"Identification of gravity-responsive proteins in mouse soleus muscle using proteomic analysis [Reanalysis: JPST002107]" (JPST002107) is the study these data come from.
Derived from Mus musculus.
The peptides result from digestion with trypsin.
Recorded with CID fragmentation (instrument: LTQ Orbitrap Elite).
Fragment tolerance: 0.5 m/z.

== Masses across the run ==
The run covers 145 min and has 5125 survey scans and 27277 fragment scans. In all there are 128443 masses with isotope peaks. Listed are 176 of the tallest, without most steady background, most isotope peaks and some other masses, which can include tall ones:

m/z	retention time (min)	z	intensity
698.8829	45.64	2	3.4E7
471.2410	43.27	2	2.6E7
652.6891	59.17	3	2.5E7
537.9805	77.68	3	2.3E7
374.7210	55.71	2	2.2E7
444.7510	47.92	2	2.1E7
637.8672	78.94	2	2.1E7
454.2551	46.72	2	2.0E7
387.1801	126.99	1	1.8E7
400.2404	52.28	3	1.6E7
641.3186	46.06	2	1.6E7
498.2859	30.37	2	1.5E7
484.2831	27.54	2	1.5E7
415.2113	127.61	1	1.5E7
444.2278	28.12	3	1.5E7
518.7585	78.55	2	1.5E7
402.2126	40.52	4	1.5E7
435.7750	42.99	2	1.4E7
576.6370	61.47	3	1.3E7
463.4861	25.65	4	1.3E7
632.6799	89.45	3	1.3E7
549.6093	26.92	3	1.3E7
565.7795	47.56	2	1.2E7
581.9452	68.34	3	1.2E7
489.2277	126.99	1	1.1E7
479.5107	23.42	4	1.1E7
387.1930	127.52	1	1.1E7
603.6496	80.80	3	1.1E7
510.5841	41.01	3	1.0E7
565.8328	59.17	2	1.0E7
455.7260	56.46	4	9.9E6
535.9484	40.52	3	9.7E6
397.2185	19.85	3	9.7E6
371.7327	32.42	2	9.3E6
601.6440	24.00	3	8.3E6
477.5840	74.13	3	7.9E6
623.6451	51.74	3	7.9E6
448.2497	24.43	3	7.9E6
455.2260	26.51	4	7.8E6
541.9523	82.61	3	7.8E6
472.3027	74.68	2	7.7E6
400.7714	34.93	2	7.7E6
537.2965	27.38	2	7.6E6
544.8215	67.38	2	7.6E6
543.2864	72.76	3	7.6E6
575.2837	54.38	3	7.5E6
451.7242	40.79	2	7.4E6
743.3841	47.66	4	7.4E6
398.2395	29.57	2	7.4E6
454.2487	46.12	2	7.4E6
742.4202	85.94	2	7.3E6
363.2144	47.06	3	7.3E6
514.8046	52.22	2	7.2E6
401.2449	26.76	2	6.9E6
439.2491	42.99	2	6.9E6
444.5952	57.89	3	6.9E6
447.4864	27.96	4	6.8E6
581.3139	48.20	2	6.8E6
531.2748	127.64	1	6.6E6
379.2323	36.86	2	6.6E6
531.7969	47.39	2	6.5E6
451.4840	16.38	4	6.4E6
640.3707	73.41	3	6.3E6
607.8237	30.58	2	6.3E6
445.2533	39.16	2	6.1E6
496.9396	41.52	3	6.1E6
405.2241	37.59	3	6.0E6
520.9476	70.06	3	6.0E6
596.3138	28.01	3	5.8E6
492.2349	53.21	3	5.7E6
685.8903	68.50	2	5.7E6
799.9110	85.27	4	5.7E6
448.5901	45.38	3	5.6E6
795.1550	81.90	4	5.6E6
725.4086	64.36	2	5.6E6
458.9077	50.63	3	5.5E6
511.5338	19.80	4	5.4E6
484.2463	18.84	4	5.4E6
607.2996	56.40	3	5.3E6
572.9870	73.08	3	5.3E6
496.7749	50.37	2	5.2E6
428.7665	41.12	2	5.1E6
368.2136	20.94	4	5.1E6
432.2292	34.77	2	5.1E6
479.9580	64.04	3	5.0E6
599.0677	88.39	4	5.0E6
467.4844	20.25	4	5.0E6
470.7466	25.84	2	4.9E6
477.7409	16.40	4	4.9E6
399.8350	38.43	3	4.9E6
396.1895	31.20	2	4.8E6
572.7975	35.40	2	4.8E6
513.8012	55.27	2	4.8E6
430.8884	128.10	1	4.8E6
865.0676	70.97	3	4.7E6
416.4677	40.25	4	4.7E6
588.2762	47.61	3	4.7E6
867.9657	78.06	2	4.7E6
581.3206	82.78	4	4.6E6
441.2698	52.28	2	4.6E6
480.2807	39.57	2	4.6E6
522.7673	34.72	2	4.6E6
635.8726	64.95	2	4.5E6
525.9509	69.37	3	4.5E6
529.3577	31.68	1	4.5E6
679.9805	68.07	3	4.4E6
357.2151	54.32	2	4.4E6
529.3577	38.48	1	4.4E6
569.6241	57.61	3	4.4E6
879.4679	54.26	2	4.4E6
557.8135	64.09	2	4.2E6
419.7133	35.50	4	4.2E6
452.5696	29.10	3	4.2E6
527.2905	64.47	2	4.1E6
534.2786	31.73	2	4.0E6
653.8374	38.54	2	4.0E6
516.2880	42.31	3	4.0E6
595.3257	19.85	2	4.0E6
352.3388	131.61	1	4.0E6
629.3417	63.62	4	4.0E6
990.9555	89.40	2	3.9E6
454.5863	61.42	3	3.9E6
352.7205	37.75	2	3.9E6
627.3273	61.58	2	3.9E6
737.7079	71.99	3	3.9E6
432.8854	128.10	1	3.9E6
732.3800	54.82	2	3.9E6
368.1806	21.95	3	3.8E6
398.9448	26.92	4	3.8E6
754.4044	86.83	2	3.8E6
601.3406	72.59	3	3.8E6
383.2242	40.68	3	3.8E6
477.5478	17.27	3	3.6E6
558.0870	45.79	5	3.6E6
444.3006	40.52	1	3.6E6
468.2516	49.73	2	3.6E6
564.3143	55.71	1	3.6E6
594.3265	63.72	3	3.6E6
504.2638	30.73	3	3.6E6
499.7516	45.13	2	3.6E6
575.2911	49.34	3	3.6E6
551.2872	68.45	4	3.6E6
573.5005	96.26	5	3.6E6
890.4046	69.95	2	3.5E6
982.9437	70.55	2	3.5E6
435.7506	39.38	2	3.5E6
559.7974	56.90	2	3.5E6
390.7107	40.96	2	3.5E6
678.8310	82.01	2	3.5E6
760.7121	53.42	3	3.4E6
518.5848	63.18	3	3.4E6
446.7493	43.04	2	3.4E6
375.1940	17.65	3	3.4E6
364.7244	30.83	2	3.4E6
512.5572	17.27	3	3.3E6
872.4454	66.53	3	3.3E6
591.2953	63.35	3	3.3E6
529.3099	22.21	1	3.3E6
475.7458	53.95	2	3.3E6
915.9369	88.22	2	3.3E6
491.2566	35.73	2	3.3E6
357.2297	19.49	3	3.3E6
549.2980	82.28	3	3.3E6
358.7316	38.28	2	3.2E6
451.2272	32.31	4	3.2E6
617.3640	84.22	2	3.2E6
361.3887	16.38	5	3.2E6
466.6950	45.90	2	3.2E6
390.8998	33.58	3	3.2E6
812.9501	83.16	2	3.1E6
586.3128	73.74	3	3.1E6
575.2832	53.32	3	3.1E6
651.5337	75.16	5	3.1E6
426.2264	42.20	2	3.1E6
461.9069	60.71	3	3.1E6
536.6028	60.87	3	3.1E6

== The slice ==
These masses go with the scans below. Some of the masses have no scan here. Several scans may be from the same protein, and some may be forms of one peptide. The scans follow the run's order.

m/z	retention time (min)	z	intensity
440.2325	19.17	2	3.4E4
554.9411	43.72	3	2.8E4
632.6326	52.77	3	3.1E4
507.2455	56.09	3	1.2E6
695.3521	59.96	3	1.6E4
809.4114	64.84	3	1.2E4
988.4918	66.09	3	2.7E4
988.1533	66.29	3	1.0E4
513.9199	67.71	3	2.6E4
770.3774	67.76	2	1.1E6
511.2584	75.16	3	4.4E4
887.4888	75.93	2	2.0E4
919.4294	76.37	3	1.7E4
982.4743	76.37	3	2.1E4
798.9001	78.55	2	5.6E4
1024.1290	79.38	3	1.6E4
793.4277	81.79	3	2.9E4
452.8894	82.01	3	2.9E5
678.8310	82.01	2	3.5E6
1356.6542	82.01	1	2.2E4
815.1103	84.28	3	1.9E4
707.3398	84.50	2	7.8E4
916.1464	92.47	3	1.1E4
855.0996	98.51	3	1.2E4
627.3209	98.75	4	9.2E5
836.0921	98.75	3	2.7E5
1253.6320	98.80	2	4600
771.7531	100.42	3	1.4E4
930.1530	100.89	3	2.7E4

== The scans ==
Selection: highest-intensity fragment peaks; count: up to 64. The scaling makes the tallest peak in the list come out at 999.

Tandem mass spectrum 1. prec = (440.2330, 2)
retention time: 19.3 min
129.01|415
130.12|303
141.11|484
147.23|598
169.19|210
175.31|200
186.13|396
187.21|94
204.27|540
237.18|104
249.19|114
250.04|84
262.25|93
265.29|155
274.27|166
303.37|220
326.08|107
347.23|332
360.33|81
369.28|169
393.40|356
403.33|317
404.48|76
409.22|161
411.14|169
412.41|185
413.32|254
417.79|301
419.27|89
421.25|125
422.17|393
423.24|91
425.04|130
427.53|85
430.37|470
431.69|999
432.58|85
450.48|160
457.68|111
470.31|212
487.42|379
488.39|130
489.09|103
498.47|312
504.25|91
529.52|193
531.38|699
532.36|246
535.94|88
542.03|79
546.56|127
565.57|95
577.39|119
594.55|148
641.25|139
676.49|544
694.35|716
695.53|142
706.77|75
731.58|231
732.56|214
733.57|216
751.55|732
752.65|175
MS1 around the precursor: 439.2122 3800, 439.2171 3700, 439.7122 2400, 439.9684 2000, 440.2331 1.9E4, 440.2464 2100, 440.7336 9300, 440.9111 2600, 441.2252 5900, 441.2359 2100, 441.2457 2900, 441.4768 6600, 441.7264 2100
Marked peaks: nothing assigned
Suggested sequence: no reliable match

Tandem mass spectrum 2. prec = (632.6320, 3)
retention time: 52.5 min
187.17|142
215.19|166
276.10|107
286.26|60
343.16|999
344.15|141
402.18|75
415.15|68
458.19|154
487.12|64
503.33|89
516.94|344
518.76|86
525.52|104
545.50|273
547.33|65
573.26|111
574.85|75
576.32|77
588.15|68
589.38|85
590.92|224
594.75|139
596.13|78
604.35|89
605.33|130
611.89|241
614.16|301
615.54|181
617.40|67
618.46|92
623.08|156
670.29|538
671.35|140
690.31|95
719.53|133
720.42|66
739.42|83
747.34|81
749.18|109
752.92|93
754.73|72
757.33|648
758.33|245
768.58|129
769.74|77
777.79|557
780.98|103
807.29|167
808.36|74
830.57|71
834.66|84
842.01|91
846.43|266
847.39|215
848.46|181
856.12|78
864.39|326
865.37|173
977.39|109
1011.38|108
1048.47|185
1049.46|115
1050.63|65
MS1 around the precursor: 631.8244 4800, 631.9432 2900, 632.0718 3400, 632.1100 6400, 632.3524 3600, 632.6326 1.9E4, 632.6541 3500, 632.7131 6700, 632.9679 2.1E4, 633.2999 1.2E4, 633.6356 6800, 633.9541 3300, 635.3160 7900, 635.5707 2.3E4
Marked peaks:
  343.16 y3
  458.19 y4
  516.94 y9^2+
  573.26 y5
  594.75 y15^3+
  614.16 b10^2+
  670.29 y6
  671.35 y6 M+1
  749.18 b6
  757.33 y7
  758.33 y7 M+1
  777.79 b13^2+
  846.43 b7-H2O
  864.39 b7
  865.37 b7 M+1
  1011.38 b8
Suggested sequence: NGK[Carboxymethyl]YDLDFKSPDDPAR
Match probability: 0.70
Other contenders: something else (confidence 0.30)
Source protein: Beta-enolase (Eno3, P21550), if the peptide is right

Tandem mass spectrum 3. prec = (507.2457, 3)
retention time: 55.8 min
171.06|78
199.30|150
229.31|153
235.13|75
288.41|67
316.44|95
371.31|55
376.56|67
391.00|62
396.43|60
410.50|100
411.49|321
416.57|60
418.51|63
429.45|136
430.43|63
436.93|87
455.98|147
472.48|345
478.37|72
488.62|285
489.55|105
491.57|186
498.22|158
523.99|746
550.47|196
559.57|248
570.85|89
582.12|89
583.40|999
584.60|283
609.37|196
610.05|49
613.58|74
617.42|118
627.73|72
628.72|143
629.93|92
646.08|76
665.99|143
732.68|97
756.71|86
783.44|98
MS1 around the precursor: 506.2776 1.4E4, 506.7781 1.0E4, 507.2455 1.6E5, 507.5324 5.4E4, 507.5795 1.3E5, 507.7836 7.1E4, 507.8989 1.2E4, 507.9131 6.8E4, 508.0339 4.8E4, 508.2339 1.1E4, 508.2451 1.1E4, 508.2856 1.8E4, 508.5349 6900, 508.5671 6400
Marked peaks: nothing assigned
Suggested sequence: unidentified

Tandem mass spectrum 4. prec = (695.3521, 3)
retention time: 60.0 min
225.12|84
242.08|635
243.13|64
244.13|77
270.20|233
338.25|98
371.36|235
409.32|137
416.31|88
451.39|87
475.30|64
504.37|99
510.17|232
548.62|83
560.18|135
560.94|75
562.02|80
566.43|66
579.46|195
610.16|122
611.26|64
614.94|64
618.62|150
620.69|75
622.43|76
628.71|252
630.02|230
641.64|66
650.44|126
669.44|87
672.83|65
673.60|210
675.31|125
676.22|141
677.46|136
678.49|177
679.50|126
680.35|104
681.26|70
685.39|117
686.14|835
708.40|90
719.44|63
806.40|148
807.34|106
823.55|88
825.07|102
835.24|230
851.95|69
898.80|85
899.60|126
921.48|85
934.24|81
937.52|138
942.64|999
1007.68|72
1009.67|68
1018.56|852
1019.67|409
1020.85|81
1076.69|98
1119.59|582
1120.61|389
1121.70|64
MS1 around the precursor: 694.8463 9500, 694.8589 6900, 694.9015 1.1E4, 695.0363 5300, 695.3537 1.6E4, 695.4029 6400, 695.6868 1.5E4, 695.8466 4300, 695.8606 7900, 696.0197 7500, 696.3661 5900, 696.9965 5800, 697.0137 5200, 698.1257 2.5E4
Marked peaks:
  270.20 b3-H2O
  338.25 y2
  409.32 y3
  416.31 b4
  504.37 y4-H2O
  562.02 y9^2+
  579.46 y5
  618.62 y10^2+
  622.43 b11-H2O^2+
  675.31 b6-H2O
  708.40 y6
  806.40 y7-NH3
  823.55 y7
  835.24 y14^2+
  937.52 y8
  942.64 y16^2+
Suggested sequence: SLSQNYGVLK[Carbamidomethyl]NDEGIAYR
Match probability: 0.65
Other contenders: something else (confidence 0.35)
Source protein: Peroxiredoxin-2 (Prdx2, Q61171), if the peptide is right

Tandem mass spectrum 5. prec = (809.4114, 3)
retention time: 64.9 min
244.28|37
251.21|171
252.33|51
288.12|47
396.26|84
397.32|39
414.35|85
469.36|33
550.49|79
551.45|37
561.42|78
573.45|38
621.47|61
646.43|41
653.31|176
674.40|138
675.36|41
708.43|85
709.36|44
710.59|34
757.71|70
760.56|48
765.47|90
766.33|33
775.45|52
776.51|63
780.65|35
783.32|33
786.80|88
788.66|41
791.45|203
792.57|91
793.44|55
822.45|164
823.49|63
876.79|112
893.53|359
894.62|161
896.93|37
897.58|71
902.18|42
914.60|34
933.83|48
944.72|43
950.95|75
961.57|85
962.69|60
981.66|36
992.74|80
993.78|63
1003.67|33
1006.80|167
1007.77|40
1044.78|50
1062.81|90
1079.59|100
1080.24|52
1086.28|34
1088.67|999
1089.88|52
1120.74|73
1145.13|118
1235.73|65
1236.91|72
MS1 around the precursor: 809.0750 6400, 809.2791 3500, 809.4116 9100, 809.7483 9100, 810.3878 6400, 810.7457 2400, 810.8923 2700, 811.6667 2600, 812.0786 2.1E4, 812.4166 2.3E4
Marked peaks:
  251.21 b2
  396.26 b3-H2O
  414.35 b3
  550.49 y4
  551.45 y4 M+1
  561.42 b4
  621.47 y5
  653.31 b11^2+
  674.40 b5
  675.36 b5 M+1
  708.43 y6
  709.36 y6 M+1
  775.45 b6
  822.45 y7
  823.49 y7 M+1
  876.79 y16^2+
  893.53 y8
  894.62 y8 M+1
  961.57 b8
  962.69 b8 M+1
  992.74 y9
  993.78 y9 M+1
  1006.80 y18^2+
  1062.81 b9
  1120.74 y10
  1235.73 y11
Suggested sequence: HIYFITGETKDQVANSAFVER isolated at M+1
Match probability: 0.75
Other contenders: HIYFITGETKDQ[Deamidated]VANSAFVER (confidence 0.10); something else (confidence 0.15)
Source protein: Heat shock protein HSP 90-alpha (Hsp90aa1, P07901)

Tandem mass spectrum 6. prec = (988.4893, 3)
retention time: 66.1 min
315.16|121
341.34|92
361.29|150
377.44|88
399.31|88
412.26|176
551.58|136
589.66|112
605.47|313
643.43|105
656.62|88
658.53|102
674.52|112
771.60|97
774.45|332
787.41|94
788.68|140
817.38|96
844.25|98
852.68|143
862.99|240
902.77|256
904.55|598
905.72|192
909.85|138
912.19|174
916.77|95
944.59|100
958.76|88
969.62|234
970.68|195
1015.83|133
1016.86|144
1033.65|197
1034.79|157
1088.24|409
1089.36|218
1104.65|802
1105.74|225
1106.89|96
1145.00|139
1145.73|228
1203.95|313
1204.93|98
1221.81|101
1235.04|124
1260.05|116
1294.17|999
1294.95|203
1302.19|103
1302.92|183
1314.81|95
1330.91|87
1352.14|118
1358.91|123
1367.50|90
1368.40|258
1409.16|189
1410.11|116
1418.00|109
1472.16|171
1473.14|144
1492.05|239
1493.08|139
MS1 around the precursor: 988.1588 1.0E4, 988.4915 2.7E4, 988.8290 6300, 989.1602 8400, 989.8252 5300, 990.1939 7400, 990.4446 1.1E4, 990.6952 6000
Marked peaks:
  361.29 y3
  377.44 b3
  605.47 y5
  656.62 b6-H2O
  674.52 b6
  771.60 b7-NH3
  788.68 b7
  844.25 y15-H2O^2+
  904.55 y8
  905.72 y8 M+1
  1033.65 y9
  1034.79 y9 M+1
  1104.65 y10
  1105.74 y10 M+1
  1145.73 y21^2+
  1203.95 y11
  1204.93 y11 M+1
  1294.17 y24^2+
  1302.19 b24^2+
  1314.81 y12-H2O
  1352.14 b25^2+
  1358.91 b13 or y25-H2O^2+
Suggested sequence: KTFPTVNPSTGEVIC[Carbamidomethyl]Q[Deamidated]VAEGNKEDVDK
Match probability: 0.30
Other contenders: KTFPTVNPSTGEVIC[Carbamidomethyl]QVAEGNKEDVDK isolated at M+1 (confidence 0.25); KTFPTVN[Deamidated]PSTGEVIC[Carbamidomethyl]QVAEGNKEDVDK (confidence 0.15); KTFPTVNPSTGEVIC[Carbamidomethyl]QVAEGN[Deamidated]KEDVDK (confidence 0.05); something else (confidence 0.25)
Source protein: Aldehyde dehydrogenase, mitochondrial (Aldh2, P47738), if the peptide is right

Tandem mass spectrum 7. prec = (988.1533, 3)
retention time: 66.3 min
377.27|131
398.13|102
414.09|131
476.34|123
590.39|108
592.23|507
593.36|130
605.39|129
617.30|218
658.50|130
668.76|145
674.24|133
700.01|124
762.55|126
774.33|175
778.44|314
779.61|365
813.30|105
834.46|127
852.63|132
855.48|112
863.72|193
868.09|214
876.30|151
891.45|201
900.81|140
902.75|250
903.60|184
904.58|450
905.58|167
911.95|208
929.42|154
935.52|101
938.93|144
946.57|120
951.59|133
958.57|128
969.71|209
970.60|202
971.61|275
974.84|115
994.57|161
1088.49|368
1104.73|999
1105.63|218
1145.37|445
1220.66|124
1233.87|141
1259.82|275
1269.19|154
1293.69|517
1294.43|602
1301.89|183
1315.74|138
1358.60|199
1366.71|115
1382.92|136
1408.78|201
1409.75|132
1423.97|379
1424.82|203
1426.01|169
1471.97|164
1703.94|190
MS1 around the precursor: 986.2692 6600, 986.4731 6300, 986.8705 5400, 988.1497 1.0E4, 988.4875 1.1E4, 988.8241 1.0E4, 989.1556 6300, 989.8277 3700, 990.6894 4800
Marked peaks:
  377.27 b3
  476.34 y4
  605.39 y5
  852.63 y15^2+
  904.58 y8
  905.58 y8 M+1
  1088.49 y20^2+
  1104.73 y10
  1105.63 y10 M+1
  1145.37 y21^2+
  1259.82 b12
  1293.69 y24^2+
  1301.89 b24^2+
  1408.78 b26^2+ or y26-H2O^2+
  1471.97 b14
  1703.94 y15
Suggested sequence: KTFPTVNPSTGEVIC[Carbamidomethyl]QVAEGNKEDVDK
Match probability: 0.99
Other contenders: none in contention
Source protein: Aldehyde dehydrogenase, mitochondrial (Aldh2, P47738)

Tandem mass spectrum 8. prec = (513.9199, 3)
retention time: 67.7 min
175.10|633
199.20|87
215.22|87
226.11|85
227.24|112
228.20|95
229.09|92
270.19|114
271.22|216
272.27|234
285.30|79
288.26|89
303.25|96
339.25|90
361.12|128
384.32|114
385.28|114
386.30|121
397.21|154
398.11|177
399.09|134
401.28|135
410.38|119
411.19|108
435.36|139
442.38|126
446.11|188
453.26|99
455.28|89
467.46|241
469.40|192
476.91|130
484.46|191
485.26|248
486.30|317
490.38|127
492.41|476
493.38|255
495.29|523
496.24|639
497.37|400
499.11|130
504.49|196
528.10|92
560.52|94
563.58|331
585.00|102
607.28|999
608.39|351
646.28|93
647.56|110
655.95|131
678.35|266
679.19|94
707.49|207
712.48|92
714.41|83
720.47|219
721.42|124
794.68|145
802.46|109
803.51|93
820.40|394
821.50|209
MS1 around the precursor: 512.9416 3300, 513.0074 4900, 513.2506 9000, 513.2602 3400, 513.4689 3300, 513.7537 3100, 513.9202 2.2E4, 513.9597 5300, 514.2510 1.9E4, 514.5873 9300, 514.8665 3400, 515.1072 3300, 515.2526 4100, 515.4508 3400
Marked peaks:
  175.10 y1
  215.22 b2
  272.27 y2
  285.30 b3-NH3
  435.36 y3
  467.46 b9^2+
  485.26 b5-H2O
  486.30 b5-NH3
  492.41 y4
  607.28 y5
  608.39 y5 M+1
  707.49 b7
  720.47 y6
  721.42 y6 M+1
  820.40 b8
  821.50 b8 M+1
Suggested sequence: VDSSNGFLIDGYPR
Match probability: 0.99
Other contenders: none in contention
Source protein: Adenylate kinase isoenzyme 1 (Ak1, Q9R0Y5)

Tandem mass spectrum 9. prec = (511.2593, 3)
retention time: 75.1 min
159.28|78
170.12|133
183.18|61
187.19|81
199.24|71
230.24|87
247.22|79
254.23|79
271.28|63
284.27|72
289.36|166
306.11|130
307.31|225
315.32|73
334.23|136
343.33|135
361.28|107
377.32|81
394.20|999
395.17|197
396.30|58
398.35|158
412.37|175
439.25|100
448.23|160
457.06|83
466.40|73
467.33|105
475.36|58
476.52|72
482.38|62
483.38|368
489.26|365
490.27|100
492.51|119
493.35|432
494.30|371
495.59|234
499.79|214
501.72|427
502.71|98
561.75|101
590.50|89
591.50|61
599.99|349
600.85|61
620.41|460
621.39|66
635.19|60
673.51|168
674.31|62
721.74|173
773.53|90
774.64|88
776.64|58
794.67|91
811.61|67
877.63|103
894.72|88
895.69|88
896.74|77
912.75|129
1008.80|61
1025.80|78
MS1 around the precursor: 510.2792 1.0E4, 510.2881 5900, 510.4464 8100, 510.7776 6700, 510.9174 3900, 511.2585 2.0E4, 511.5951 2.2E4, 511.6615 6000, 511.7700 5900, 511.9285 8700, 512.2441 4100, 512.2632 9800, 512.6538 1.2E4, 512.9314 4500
Marked peaks:
  254.23 y4^2+
  289.36 b4^2+ or y2-H2O
  307.31 y2
  334.23 b2
  361.28 y6^2+
  377.32 y3-NH3
  394.20 y3
  395.17 y3 M+1
  457.06 b7^2+
  599.99 y10^2+
  620.41 y5
  621.39 y5 M+1
  673.51 y11^2+
  811.61 b6
  1025.80 b8
Suggested sequence: WFDKSFTLISC[Carbamidomethyl]K
Match probability: 0.99
Other contenders: none in contention
Source protein: Carnitine O-palmitoyltransferase 1, muscle isoform (Cpt1b, Q924X2)

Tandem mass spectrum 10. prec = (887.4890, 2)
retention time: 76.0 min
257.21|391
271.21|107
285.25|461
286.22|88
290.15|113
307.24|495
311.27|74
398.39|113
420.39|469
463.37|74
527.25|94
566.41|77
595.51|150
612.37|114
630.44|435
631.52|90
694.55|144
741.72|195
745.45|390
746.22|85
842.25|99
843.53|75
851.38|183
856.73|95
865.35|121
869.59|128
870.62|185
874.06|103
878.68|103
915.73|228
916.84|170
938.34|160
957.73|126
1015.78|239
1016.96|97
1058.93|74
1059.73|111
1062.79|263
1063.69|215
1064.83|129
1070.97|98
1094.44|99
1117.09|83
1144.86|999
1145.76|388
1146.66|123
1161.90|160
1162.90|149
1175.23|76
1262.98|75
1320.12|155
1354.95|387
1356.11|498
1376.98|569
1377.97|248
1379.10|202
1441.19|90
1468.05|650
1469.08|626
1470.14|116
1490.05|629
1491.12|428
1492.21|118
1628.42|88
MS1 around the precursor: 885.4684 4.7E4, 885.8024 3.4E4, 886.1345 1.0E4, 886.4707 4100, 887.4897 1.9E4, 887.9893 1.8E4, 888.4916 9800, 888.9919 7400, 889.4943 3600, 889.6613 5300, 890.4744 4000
Marked peaks:
  257.21 a2
  285.25 b2
  307.24 y2
  398.39 b3
  420.39 y3
  595.51 b6-H2O
  630.44 y5
  631.52 y5 M+1
  694.55 b7-H2O
  745.45 y13^2+
  878.68 precursor-H2O^2+
  915.73 y7
  916.84 y7 M+1
  1015.78 b9
  1016.96 b9 M+1
  1062.79 y8
  1063.69 y8 M+1
  1144.86 b10
  1145.76 b10 M+1
  1161.90 y9
  1262.98 y10
  1354.95 b12
  1376.98 y12
  1377.97 y12 M+1
  1468.05 b13
  1469.08 b13 M+1
  1490.05 y13
  1491.12 y13 M+1
Suggested sequence: [Carbamidomethyl]-NILGGTVFREPIIC[Carbamidomethyl]K
Match probability: 0.70
Other contenders: something else (confidence 0.30)
Source protein: Isocitrate dehydrogenase [NADP], mitochondrial (Idh2, P54071), if the peptide is right

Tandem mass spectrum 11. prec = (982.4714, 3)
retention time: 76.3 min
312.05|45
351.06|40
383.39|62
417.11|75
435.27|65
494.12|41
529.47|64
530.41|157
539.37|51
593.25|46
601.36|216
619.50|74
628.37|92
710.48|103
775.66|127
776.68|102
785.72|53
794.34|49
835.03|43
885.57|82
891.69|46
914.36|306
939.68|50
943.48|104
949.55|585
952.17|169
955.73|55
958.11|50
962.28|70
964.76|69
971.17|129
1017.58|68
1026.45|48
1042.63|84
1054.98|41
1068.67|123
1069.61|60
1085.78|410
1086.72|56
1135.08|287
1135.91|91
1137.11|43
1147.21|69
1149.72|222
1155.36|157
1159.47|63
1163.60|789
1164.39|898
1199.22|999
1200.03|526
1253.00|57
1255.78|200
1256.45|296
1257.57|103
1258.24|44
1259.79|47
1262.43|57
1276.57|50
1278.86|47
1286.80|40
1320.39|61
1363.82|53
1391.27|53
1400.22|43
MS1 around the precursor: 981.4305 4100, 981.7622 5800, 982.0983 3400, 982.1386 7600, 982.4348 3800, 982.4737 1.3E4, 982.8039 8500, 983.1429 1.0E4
Marked peaks:
  435.27 b4
  530.41 b5-H2O
  601.36 b6-H2O
  619.50 b6
  710.48 y6
  775.66 b8 or y14-H2O^2+
  835.03 y15^2+
  885.57 y16^2+
  914.36 y17^2+
  1068.67 y9
  1069.61 y9 M+1
  1085.78 y20^2+
  1135.08 y21^2+
  1163.60 y22^2+
  1199.22 y23^2+
  1255.78 y24^2+
  1276.57 b13
  1278.86 b25^2+
  1320.39 y25^2+
  1363.82 y26^2+
Suggested sequence: FASEIAGVDDLGTTGRGNDMQVGTYIEK isolated at M+1
Match probability: 0.75
Other contenders: FASEIAGVDDLGTTGRGN[Deamidated]DMQVGTYIEK (confidence 0.10); something else (confidence 0.15)
Source protein: NADH-ubiquinone oxidoreductase 75 kDa subunit, mitochondrial (Ndufs1, Q91VD9)

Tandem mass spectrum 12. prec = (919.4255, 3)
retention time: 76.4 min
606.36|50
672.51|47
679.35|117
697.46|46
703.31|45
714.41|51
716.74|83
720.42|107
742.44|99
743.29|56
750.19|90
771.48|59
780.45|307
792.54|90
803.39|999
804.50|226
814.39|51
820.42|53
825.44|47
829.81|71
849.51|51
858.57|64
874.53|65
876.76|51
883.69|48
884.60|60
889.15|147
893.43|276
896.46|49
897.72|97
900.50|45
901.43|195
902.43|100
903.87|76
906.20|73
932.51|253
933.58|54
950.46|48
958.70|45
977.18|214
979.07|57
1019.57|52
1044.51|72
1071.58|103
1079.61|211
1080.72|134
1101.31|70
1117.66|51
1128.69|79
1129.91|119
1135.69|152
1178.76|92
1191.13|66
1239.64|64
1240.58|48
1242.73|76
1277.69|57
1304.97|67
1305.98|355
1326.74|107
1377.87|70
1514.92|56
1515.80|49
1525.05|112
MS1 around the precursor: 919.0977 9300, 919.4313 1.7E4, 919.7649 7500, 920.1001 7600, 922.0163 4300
Marked peaks:
  672.51 b12^2+
  803.39 y7
  804.50 y7 M+1
  814.39 y14^2+
  901.43 a8
  932.51 y8
  933.58 y8 M+1
  1079.61 y9
  1080.72 y9 M+1
  1128.69 y20^2+
  1239.64 y10
  1240.58 y10 M+1
  1242.73 b11
  1305.98 b23^2+
  1326.74 y11
  1514.92 y13
  1515.80 y13 M+1
Suggested sequence: AYHEQ[Deamidated]LSVAEITSSC[Carbamidomethyl]FEPNSQMVK
Match probability: 0.60
Other contenders: AYHEQLSVAEITSSC[Carbamidomethyl]FEPNSQMVK isolated at M+1 (confidence 0.15); something else (confidence 0.25)
Source protein: Tubulin alpha-8 chain (Tuba8, Q9JJZ2), if the peptide is right

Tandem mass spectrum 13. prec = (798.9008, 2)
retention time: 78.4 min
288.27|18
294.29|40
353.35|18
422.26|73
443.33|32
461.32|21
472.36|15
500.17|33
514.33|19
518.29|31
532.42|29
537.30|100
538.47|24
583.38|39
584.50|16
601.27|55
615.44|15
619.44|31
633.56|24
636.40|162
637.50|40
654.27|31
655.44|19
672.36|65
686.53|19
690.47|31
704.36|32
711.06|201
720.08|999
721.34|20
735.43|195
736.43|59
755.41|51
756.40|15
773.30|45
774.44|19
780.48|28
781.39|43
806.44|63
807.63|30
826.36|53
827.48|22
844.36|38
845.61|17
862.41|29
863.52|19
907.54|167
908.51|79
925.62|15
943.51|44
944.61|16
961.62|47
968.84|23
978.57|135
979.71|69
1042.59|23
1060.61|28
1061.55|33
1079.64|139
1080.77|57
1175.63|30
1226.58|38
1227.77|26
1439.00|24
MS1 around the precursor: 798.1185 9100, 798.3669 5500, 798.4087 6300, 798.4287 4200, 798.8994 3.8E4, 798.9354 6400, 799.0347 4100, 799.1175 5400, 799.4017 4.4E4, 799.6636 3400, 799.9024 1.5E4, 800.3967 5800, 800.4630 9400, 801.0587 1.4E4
Marked peaks:
  294.29 y2
  422.26 y4
  500.17 b5-H2O
  518.29 b5
  537.30 y5
  538.47 y5 M+1
  601.27 b6-H2O
  636.40 y6
  637.50 y6 M+1
  672.36 b7-H2O
  690.47 b7
  711.06 y14-H2O^2+
  720.08 y14^2+
  735.43 y7
  736.43 y7 M+1
  755.41 y15^2+
  773.30 b8-H2O
  774.44 b8-H2O M+1
  806.44 y8
  807.63 y8 M+1
  844.36 b9-H2O
  862.41 b9
  863.52 b9 M+1
  907.54 y9
  908.51 y9 M+1
  943.51 b10-H2O
  944.61 b10-H2O M+1
  978.57 y10
  979.71 y10 M+1
  1042.59 b11-H2O
  1060.61 b11
  1061.55 y11-H2O
  1079.64 y11
  1080.77 y11 M+1
  1175.63 b12
Suggested sequence: SAPDFTATAVVDGAFK
Match probability: 0.99
Other contenders: none in contention
Source protein: Peroxiredoxin-2 (Prdx2, Q61171)

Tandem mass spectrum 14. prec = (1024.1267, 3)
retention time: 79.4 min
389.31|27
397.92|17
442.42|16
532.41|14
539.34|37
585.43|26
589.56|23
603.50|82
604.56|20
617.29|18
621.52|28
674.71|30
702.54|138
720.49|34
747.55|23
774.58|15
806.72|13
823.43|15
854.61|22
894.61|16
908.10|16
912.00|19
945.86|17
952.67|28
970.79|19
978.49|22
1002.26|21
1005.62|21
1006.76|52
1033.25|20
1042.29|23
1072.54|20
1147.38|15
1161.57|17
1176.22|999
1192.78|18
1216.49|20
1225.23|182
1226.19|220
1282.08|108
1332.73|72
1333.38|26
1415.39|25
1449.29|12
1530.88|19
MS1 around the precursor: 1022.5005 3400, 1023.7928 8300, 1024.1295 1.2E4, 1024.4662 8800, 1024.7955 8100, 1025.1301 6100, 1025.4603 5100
Marked peaks:
  603.50 b6-H2O or y14-H2O^3+
  621.52 b6
  702.54 b7-H2O
  720.49 b7
  747.55 y6-H2O
  1005.62 y8-NH3
  1176.22 y20^2+
  1282.08 y22^2+
Suggested sequence: YDGATIVPGDQGADYQHFIQQ[Deamidated]C[Carbamidomethyl]TDDVR
Match probability: 0.50
Other contenders: YDGATIVPGDQGADYQHFIQ[Deamidated]QC[Carbamidomethyl]TDDVR (confidence 0.25); YDGATIVPGDQGADYQ[Deamidated]HFIQQC[Carbamidomethyl]TDDVR (confidence 0.05); something else (confidence 0.20)
Source protein: Coactosin-like protein (Cotl1, Q9CQI6), if the peptide is right

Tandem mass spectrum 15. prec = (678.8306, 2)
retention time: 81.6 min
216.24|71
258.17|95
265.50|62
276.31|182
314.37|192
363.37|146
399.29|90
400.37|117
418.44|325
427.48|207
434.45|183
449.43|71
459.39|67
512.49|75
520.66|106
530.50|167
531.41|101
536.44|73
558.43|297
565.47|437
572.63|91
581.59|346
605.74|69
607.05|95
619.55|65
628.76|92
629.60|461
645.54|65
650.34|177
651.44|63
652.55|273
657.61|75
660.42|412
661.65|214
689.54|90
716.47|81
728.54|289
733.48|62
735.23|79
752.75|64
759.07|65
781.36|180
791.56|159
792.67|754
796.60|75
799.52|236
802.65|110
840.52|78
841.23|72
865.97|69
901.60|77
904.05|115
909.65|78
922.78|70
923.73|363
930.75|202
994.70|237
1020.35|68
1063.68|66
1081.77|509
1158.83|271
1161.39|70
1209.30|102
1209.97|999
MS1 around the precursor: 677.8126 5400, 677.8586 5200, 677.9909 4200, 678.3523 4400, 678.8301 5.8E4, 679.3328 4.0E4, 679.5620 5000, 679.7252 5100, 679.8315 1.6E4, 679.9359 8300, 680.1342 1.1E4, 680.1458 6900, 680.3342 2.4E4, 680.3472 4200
Marked peaks:
  276.31 y2
  314.37 b3
  363.37 y3
  400.37 y7^2+
  427.48 b4
  434.45 y4
  530.50 a5
  558.43 b5
  565.47 y5
  629.60 b6 or y11^2+
  728.54 y6
  792.67 b7
  799.52 y7
  923.73 b8
  930.75 y8
  994.70 b9
  1063.68 b10-H2O
  1081.77 b10
  1158.83 y10
  1209.97 b11
Suggested sequence: VVDLMAYMASKE
Match probability: 0.99
Other contenders: none in contention
Source protein: Glyceraldehyde-3-phosphate dehydrogenase (Gapdh, P16858)

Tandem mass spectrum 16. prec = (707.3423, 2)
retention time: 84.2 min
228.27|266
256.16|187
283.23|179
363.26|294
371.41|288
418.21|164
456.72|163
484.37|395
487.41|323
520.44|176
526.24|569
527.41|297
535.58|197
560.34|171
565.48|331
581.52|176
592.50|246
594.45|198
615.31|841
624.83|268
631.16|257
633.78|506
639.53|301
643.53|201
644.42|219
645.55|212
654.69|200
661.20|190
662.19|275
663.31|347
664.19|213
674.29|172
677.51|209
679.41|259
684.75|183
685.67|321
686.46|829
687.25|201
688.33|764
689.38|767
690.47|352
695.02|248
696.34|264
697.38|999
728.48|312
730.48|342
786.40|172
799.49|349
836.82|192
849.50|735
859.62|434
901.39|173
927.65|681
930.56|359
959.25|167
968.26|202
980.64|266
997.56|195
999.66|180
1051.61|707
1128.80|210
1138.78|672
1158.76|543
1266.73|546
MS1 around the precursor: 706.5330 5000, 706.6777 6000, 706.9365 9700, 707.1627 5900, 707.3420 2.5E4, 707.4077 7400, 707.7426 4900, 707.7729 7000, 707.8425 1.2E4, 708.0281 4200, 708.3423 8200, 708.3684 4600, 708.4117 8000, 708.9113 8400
Relative to scan 15, the neutral mass is about 57.02 Da heavier. Recurring here: scan 15's y3, y5, y6, y7, y8 and y10. Moved by the same mass: scan 15's b3 to 371.41, b4 to 484.37, b5 to 615.31, b7 to 849.50, b8 to 980.64.
Marked peaks:
  228.27 a2
  256.16 b2
  363.26 y3
  371.41 b3
  484.37 b4
  565.48 y5
  615.31 b5
  686.46 b6
  728.48 y6
  799.49 y7
  849.50 b7
  930.56 y8
  980.64 b8
  1051.61 b9
  1138.78 b10
  1158.76 y10
  1266.73 b11
Suggested sequence: [Carbamidomethyl]-VVDLMAYMASKE
Match probability: 0.75
Other contenders: something else (confidence 0.25)
Source protein: Glyceraldehyde-3-phosphate dehydrogenase (Gapdh, P16858), if the peptide is right

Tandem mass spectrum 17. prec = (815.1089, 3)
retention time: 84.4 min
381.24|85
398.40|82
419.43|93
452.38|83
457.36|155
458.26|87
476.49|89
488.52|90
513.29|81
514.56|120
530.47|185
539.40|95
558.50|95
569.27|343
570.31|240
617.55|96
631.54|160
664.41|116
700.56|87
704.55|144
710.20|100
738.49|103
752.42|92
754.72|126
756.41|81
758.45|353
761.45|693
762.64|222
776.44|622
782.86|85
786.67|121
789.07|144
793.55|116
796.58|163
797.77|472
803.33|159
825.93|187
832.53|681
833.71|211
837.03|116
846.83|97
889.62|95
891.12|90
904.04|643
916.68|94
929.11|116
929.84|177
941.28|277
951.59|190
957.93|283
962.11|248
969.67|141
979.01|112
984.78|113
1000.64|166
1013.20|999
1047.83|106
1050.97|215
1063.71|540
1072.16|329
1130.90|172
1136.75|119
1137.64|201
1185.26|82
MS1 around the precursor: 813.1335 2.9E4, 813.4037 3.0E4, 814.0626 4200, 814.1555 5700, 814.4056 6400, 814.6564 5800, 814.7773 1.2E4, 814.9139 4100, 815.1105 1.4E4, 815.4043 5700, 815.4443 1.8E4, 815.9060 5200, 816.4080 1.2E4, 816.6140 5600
Marked peaks:
  419.43 b4
  476.49 b5
  530.47 y4
  617.55 y5
  664.41 b7
  704.55 y6
  758.45 y22^3+
  761.45 y7
  762.64 y7 M+1
  776.44 y15^2+
  793.55 b8
  825.93 y16^2+
  832.53 y8
  833.71 y8 M+1
  941.28 y18^2+
  957.93 b20^2+
  984.78 y19^2+
  1013.20 y20^2+
  1063.71 y21^2+
Suggested sequence: VAFTGSTEVGHLIQ[Deamidated]VAAGSSNLKR
Match probability: 0.65
Other contenders: something else (confidence 0.35)
Source protein: Aldehyde dehydrogenase, mitochondrial (Aldh2, P47738), if the peptide is right

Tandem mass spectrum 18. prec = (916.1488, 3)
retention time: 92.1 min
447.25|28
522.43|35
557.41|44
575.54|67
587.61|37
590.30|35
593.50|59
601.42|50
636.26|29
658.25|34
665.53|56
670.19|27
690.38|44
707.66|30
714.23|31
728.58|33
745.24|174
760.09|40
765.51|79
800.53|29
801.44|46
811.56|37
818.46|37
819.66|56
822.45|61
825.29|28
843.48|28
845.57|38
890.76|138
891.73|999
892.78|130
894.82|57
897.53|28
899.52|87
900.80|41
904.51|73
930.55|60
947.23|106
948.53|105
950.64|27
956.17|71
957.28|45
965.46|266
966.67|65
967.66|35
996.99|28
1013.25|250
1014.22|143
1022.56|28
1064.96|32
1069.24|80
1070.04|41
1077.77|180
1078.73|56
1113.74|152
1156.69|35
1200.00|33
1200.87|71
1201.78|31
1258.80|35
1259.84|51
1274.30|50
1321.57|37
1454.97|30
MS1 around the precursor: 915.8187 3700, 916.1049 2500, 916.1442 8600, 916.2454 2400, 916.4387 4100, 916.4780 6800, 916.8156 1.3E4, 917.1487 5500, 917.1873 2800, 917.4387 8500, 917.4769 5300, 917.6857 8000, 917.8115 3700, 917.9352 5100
Marked peaks:
  522.43 b5
  593.50 b6
  665.53 y6
  745.24 y13^2+
  818.46 b8-H2O
  891.73 y16^2+
  947.23 y17-H2O^2+
  948.53 b9-NH3
  956.17 y17^2+
  965.46 b9
  1013.25 y18^2+
  1077.77 y19^2+
  1156.69 y21^2+
  1258.80 b12
Suggested sequence: SLFSSAENEPPVPLVGN[Deamidated]WRPPQPVK
Match probability: 0.30
Other contenders: SLFSSAENEPPVPLVGNWRPPQ[Deamidated]PVK (confidence 0.10); something else (confidence 0.60)
Source protein: Carbonic anhydrase 3 (Ca3, P16015), if the peptide is right

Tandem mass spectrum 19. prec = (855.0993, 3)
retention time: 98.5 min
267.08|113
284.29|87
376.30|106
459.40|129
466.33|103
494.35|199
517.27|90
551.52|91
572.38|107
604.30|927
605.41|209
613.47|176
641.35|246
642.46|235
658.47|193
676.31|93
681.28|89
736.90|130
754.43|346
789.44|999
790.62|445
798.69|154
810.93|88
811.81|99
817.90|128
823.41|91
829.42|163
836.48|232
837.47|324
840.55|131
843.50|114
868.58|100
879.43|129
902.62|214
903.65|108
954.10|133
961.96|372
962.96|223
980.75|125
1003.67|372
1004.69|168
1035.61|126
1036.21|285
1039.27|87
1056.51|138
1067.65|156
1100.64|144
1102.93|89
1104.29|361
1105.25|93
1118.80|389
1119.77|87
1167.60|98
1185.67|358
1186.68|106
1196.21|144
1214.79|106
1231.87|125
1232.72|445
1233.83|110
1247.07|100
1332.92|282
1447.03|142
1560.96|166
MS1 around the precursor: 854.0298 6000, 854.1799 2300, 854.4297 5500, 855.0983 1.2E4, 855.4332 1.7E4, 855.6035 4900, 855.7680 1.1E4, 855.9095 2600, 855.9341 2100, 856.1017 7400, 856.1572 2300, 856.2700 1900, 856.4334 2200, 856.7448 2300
Marked peaks:
  466.33 a4
  494.35 b4
  517.27 y4
  604.30 y5
  605.41 y5 M+1
  641.35 b5
  754.43 b6
  789.44 y6
  790.62 y6 M+1
  868.58 b7
  902.62 y7
  903.65 y7 M+1
  961.96 y16^2+
  980.75 b16^2+
  1003.67 y8
  1004.69 y8 M+1
  1035.61 y17^2+
  1100.64 y9-H2O
  1104.29 y18^2+
  1118.80 y9
  1119.77 y9 M+1
  1185.67 b10
  1186.68 b10 M+1
  1231.87 y10
  1332.92 b11
  1560.96 b13
Suggested sequence: LNEHFLNTTDFLDTIK[Carbamidomethyl]SNLDR
Match probability: 0.75
Other contenders: something else (confidence 0.25)
Source protein: Isocitrate dehydrogenase [NADP], mitochondrial (Idh2, P54071), if the peptide is right

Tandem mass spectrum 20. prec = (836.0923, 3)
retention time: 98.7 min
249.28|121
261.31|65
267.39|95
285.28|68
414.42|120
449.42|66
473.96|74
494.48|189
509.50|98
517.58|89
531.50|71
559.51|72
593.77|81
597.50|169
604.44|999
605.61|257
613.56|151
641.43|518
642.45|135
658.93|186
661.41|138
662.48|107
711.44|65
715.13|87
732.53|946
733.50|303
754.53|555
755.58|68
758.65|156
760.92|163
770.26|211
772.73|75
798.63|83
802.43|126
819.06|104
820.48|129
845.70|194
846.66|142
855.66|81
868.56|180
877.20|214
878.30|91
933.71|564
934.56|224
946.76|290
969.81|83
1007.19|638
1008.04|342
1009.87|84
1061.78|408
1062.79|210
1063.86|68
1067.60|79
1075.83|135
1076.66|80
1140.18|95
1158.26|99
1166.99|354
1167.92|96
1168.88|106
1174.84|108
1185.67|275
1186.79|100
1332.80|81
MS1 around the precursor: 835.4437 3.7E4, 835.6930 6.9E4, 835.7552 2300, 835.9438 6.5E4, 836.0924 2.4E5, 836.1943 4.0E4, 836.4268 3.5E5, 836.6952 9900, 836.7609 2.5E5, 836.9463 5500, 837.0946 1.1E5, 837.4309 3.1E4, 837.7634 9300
Marked peaks:
  494.48 b4
  531.50 y9^2+
  593.77 b10^2+
  604.44 y5
  605.61 y5 M+1
  641.43 b5
  642.45 b5 M+1
  661.41 y11^2+
  732.53 y6
  733.50 y6 M+1
  754.53 b6
  755.58 b6 M+1
  798.63 y20^3+
  845.70 y7
  868.56 b7
  877.20 y15^2+
  933.71 y16^2+
  946.76 y8
  1007.19 y17^2+
  1061.78 y9
  1062.79 y9 M+1
  1075.83 y18^2+
  1140.18 y19^2+
  1166.99 b20^2+
  1174.84 y10
  1185.67 b10
  1186.79 b10 M+1
  1332.80 b11
Suggested sequence: LNEHFLNTTDFLDTIKSNLDR
Match probability: 0.99
Other contenders: none in contention
Source protein: Isocitrate dehydrogenase [NADP], mitochondrial (Idh2, P54071)

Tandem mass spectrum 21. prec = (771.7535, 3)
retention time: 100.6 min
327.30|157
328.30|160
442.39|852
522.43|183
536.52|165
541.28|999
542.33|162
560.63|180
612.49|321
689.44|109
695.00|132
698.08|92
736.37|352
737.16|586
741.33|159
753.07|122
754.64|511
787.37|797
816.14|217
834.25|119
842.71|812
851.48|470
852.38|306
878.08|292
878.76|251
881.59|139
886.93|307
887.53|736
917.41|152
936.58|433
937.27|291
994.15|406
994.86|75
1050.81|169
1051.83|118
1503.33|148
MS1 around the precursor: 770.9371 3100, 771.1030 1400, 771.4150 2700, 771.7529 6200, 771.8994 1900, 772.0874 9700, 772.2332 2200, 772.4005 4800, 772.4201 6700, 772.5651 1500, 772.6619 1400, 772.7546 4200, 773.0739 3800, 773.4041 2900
Marked peaks:
  327.30 b3
  442.39 b4
  541.28 b5
  542.33 b5 M+1
  612.49 b6
  695.00 y22-H2O^3+
  736.37 y16^2+
  741.33 b7
  787.37 y17^2+
  842.71 b8 or y18-H2O^2+
  851.48 y18^2+
  878.08 y19-H2O^2+
  881.59 b9-H2O
  886.93 y19^2+
  936.58 y20^2+
  994.15 y21^2+
  1050.81 y22^2+
Suggested sequence: [Carbamyl]-AVLDVAETGTEAAAATGVIGGIRK
Match probability: 0.40
Other contenders: something else (confidence 0.60)
Source protein: Serine (or cysteine) peptidase inhibitor, clade A, member 3K (Serpina3k, A0A0R4J0I1), if the peptide is right

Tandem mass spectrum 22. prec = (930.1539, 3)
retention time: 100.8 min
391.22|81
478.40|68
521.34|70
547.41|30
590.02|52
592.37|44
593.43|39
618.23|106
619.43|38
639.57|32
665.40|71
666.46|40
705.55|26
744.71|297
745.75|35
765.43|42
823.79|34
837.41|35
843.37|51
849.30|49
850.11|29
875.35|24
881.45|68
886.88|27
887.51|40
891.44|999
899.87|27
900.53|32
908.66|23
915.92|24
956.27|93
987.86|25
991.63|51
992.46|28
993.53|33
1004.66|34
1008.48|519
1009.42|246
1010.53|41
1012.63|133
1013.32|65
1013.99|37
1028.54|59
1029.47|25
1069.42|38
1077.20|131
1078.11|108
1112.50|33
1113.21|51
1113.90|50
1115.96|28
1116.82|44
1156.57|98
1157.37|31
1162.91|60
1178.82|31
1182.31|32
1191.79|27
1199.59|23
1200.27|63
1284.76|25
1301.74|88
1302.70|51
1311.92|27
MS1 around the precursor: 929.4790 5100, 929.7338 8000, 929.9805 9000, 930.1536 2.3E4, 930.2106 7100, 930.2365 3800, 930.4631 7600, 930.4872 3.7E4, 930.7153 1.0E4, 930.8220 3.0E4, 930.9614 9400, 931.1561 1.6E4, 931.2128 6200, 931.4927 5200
Marked peaks:
  391.22 b3
  478.40 b4
  618.23 b6-H2O
  619.43 b6-H2O M+1
  665.40 y6
  666.46 y6 M+1
  744.71 y13^2+
  765.43 b7
  891.44 b17^2+ or y16^2+
  1008.48 b9
  1009.42 b9 M+1
  1012.63 y18^2+
  1077.20 y19^2+
  1156.57 y21^2+
  1178.82 y10
  1301.74 b12
  1302.70 b12 M+1
Suggested sequence: [Carbamyl]-SLFSSAENEPPVPLVGNWRPPQPVK
Match probability: 0.40
Other contenders: something else (confidence 0.60)
Source protein: Carbonic anhydrase 3 (Ca3, P16015), if the peptide is right

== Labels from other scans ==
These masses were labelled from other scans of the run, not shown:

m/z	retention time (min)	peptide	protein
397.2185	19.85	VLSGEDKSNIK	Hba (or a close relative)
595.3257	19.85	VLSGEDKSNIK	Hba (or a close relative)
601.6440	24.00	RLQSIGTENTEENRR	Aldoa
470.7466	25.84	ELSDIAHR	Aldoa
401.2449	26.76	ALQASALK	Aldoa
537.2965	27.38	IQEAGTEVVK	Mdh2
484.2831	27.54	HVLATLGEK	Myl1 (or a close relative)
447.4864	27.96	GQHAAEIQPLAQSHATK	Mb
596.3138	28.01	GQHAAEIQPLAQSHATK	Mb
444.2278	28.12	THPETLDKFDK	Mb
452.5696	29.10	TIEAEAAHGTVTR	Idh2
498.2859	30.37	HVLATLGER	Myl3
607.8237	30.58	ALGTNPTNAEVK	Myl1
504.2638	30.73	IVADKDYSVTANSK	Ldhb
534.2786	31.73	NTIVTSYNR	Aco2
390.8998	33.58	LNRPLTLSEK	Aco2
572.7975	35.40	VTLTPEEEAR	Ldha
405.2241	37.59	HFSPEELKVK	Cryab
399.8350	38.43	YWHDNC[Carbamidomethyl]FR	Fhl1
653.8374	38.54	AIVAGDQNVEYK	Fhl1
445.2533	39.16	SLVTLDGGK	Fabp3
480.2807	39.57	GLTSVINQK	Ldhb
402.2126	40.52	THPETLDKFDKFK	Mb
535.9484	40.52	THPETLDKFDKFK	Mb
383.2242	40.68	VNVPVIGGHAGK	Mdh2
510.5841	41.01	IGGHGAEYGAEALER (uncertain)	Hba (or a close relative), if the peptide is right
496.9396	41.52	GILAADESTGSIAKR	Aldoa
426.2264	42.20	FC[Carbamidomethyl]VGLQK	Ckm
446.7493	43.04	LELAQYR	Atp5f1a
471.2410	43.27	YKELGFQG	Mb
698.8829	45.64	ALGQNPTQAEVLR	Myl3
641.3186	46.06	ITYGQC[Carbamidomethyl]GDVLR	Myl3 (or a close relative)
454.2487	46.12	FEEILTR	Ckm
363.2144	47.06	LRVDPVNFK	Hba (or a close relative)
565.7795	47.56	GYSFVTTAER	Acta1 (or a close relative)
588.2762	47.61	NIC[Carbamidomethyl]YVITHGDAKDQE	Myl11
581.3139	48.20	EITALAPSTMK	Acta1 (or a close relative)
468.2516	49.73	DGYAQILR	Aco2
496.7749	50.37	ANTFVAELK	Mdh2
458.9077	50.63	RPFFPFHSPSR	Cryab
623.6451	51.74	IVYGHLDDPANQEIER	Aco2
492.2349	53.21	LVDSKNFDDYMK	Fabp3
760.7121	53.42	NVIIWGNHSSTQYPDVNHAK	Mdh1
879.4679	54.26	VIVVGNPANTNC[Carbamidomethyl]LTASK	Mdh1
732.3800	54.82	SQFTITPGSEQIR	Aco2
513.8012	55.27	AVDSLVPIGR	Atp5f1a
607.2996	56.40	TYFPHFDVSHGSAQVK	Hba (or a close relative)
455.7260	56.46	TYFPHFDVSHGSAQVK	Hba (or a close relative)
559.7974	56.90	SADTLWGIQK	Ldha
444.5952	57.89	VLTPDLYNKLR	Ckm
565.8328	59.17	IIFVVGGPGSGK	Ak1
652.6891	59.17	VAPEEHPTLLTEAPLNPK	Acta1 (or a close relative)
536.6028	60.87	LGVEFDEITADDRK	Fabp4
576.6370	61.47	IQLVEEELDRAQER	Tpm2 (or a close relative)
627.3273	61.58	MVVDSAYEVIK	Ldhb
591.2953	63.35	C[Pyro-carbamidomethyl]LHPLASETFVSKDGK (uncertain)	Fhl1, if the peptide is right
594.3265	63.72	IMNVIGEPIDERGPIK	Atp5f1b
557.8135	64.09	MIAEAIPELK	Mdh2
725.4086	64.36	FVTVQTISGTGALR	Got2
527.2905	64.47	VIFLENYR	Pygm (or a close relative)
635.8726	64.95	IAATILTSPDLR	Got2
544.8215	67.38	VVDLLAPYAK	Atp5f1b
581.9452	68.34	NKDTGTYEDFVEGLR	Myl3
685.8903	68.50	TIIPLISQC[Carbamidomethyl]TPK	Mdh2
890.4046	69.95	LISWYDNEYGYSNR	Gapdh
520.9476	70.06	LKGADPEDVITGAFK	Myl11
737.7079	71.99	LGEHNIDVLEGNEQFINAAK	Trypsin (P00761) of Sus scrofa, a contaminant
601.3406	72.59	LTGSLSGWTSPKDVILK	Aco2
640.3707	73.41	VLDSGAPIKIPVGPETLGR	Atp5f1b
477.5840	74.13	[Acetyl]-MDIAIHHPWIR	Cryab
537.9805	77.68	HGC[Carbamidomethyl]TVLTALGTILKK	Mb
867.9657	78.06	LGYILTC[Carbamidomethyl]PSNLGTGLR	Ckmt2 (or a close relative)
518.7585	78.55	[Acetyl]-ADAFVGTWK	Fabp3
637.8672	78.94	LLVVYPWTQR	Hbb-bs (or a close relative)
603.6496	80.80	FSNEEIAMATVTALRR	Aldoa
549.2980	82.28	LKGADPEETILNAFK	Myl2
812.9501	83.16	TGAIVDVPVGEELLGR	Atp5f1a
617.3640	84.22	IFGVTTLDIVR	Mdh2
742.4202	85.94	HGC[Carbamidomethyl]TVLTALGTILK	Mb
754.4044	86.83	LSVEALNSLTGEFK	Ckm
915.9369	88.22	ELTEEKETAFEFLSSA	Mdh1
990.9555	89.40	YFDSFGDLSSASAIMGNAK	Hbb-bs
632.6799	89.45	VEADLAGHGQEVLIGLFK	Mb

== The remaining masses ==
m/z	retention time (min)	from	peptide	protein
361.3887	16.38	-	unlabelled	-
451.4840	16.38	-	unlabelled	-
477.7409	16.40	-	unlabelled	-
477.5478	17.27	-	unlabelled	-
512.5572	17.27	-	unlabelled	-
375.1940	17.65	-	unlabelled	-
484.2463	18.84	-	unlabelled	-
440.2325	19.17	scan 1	unlabelled	-
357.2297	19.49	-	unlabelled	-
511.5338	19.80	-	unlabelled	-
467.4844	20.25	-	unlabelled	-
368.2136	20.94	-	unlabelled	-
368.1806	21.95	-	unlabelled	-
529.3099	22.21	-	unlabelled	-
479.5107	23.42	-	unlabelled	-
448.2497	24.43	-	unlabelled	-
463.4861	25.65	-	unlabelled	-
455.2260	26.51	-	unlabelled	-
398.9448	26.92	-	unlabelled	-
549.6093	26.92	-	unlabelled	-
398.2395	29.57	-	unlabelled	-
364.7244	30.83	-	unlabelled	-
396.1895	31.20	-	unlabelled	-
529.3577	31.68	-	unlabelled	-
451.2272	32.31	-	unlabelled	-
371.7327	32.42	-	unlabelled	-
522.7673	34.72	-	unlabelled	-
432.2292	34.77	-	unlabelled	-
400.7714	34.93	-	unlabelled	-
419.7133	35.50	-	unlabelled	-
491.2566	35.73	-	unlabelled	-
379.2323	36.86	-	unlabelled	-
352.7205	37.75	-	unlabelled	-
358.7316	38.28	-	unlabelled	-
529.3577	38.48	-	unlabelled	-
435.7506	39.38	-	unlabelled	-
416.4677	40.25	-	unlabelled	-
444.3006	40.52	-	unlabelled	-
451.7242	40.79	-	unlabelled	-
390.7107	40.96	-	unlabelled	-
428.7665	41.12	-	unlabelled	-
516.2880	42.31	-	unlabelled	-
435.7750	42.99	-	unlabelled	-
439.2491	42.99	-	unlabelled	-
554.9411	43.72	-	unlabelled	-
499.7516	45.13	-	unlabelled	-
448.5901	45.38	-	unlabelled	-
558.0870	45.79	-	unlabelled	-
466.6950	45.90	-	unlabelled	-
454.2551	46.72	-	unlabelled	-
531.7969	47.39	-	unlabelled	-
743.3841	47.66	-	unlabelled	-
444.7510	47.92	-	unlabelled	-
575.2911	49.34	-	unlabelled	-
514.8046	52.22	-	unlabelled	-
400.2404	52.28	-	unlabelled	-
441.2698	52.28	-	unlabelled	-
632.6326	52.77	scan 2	NGK[Carboxymethyl]YDLDFKSPDDPAR (uncertain)	Eno3, if the peptide is right
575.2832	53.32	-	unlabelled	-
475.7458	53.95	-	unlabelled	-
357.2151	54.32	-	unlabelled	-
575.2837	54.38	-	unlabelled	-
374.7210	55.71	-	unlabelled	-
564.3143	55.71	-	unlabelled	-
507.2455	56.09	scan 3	unlabelled	-
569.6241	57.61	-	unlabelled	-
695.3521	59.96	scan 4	SLSQNYGVLK[Carbamidomethyl]NDEGIAYR (uncertain)	Prdx2, if the peptide is right
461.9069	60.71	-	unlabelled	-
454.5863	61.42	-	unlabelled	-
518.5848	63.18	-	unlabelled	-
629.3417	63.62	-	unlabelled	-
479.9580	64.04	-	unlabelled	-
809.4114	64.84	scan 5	HIYFITGETKDQVANSAFVER isolated at M+1 (uncertain)	Hsp90aa1
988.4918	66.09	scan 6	KTFPTVNPSTGEVIC[Carbamidomethyl]Q[Deamidated]VAEGNKEDVDK (only a guess)	Aldh2, if the peptide is right
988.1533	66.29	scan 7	KTFPTVNPSTGEVIC[Carbamidomethyl]QVAEGNKEDVDK	Aldh2
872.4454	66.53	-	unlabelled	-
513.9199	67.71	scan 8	VDSSNGFLIDGYPR	Ak1
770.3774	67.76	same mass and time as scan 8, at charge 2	VDSSNGFLIDGYPR	Ak1
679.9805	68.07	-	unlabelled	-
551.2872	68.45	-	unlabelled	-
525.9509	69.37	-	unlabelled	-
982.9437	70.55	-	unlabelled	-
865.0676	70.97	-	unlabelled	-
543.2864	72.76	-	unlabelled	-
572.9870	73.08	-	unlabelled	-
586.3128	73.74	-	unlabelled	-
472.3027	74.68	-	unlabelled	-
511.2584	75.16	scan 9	WFDKSFTLISC[Carbamidomethyl]K	Cpt1b
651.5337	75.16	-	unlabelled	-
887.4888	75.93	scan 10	[Carbamidomethyl]-NILGGTVFREPIIC[Carbamidomethyl]K (uncertain)	Idh2, if the peptide is right
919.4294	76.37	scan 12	AYHEQ[Deamidated]LSVAEITSSC[Carbamidomethyl]FEPNSQMVK (uncertain)	Tuba8, if the peptide is right
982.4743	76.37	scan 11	FASEIAGVDDLGTTGRGNDMQVGTYIEK isolated at M+1 (modification uncertain)	Ndufs1
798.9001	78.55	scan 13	SAPDFTATAVVDGAFK	Prdx2
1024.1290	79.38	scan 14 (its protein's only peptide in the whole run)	YDGATIVPGDQGADYQHFIQQ[Deamidated]C[Carbamidomethyl]TDDVR (uncertain)	Cotl1, if the peptide is right (rests on one peptide)
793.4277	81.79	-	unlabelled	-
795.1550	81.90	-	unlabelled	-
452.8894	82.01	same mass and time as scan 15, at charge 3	VVDLMAYMASKE	Gapdh
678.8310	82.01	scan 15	VVDLMAYMASKE	Gapdh
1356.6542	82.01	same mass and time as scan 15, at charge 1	VVDLMAYMASKE	Gapdh
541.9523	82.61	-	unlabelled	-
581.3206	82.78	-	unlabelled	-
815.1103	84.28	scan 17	VAFTGSTEVGHLIQ[Deamidated]VAAGSSNLKR (uncertain)	Aldh2, if the peptide is right
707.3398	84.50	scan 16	[Carbamidomethyl]-VVDLMAYMASKE (uncertain)	Gapdh, if the peptide is right
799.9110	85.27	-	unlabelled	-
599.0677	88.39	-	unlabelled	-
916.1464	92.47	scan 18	SLFSSAENEPPVPLVGN[Deamidated]WRPPQPVK (only a guess)	Ca3, if the peptide is right
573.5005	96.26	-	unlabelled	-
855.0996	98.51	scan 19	LNEHFLNTTDFLDTIK[Carbamidomethyl]SNLDR (uncertain)	Idh2, if the peptide is right
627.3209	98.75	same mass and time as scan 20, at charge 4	LNEHFLNTTDFLDTIKSNLDR	Idh2
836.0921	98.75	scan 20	LNEHFLNTTDFLDTIKSNLDR	Idh2
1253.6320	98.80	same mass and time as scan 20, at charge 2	LNEHFLNTTDFLDTIKSNLDR	Idh2
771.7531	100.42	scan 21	[Carbamyl]-AVLDVAETGTEAAAATGVIGGIRK (only a guess)	Serpina3k, if the peptide is right
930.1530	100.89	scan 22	[Carbamyl]-SLFSSAENEPPVPLVGNWRPPQPVK (only a guess)	Ca3, if the peptide is right
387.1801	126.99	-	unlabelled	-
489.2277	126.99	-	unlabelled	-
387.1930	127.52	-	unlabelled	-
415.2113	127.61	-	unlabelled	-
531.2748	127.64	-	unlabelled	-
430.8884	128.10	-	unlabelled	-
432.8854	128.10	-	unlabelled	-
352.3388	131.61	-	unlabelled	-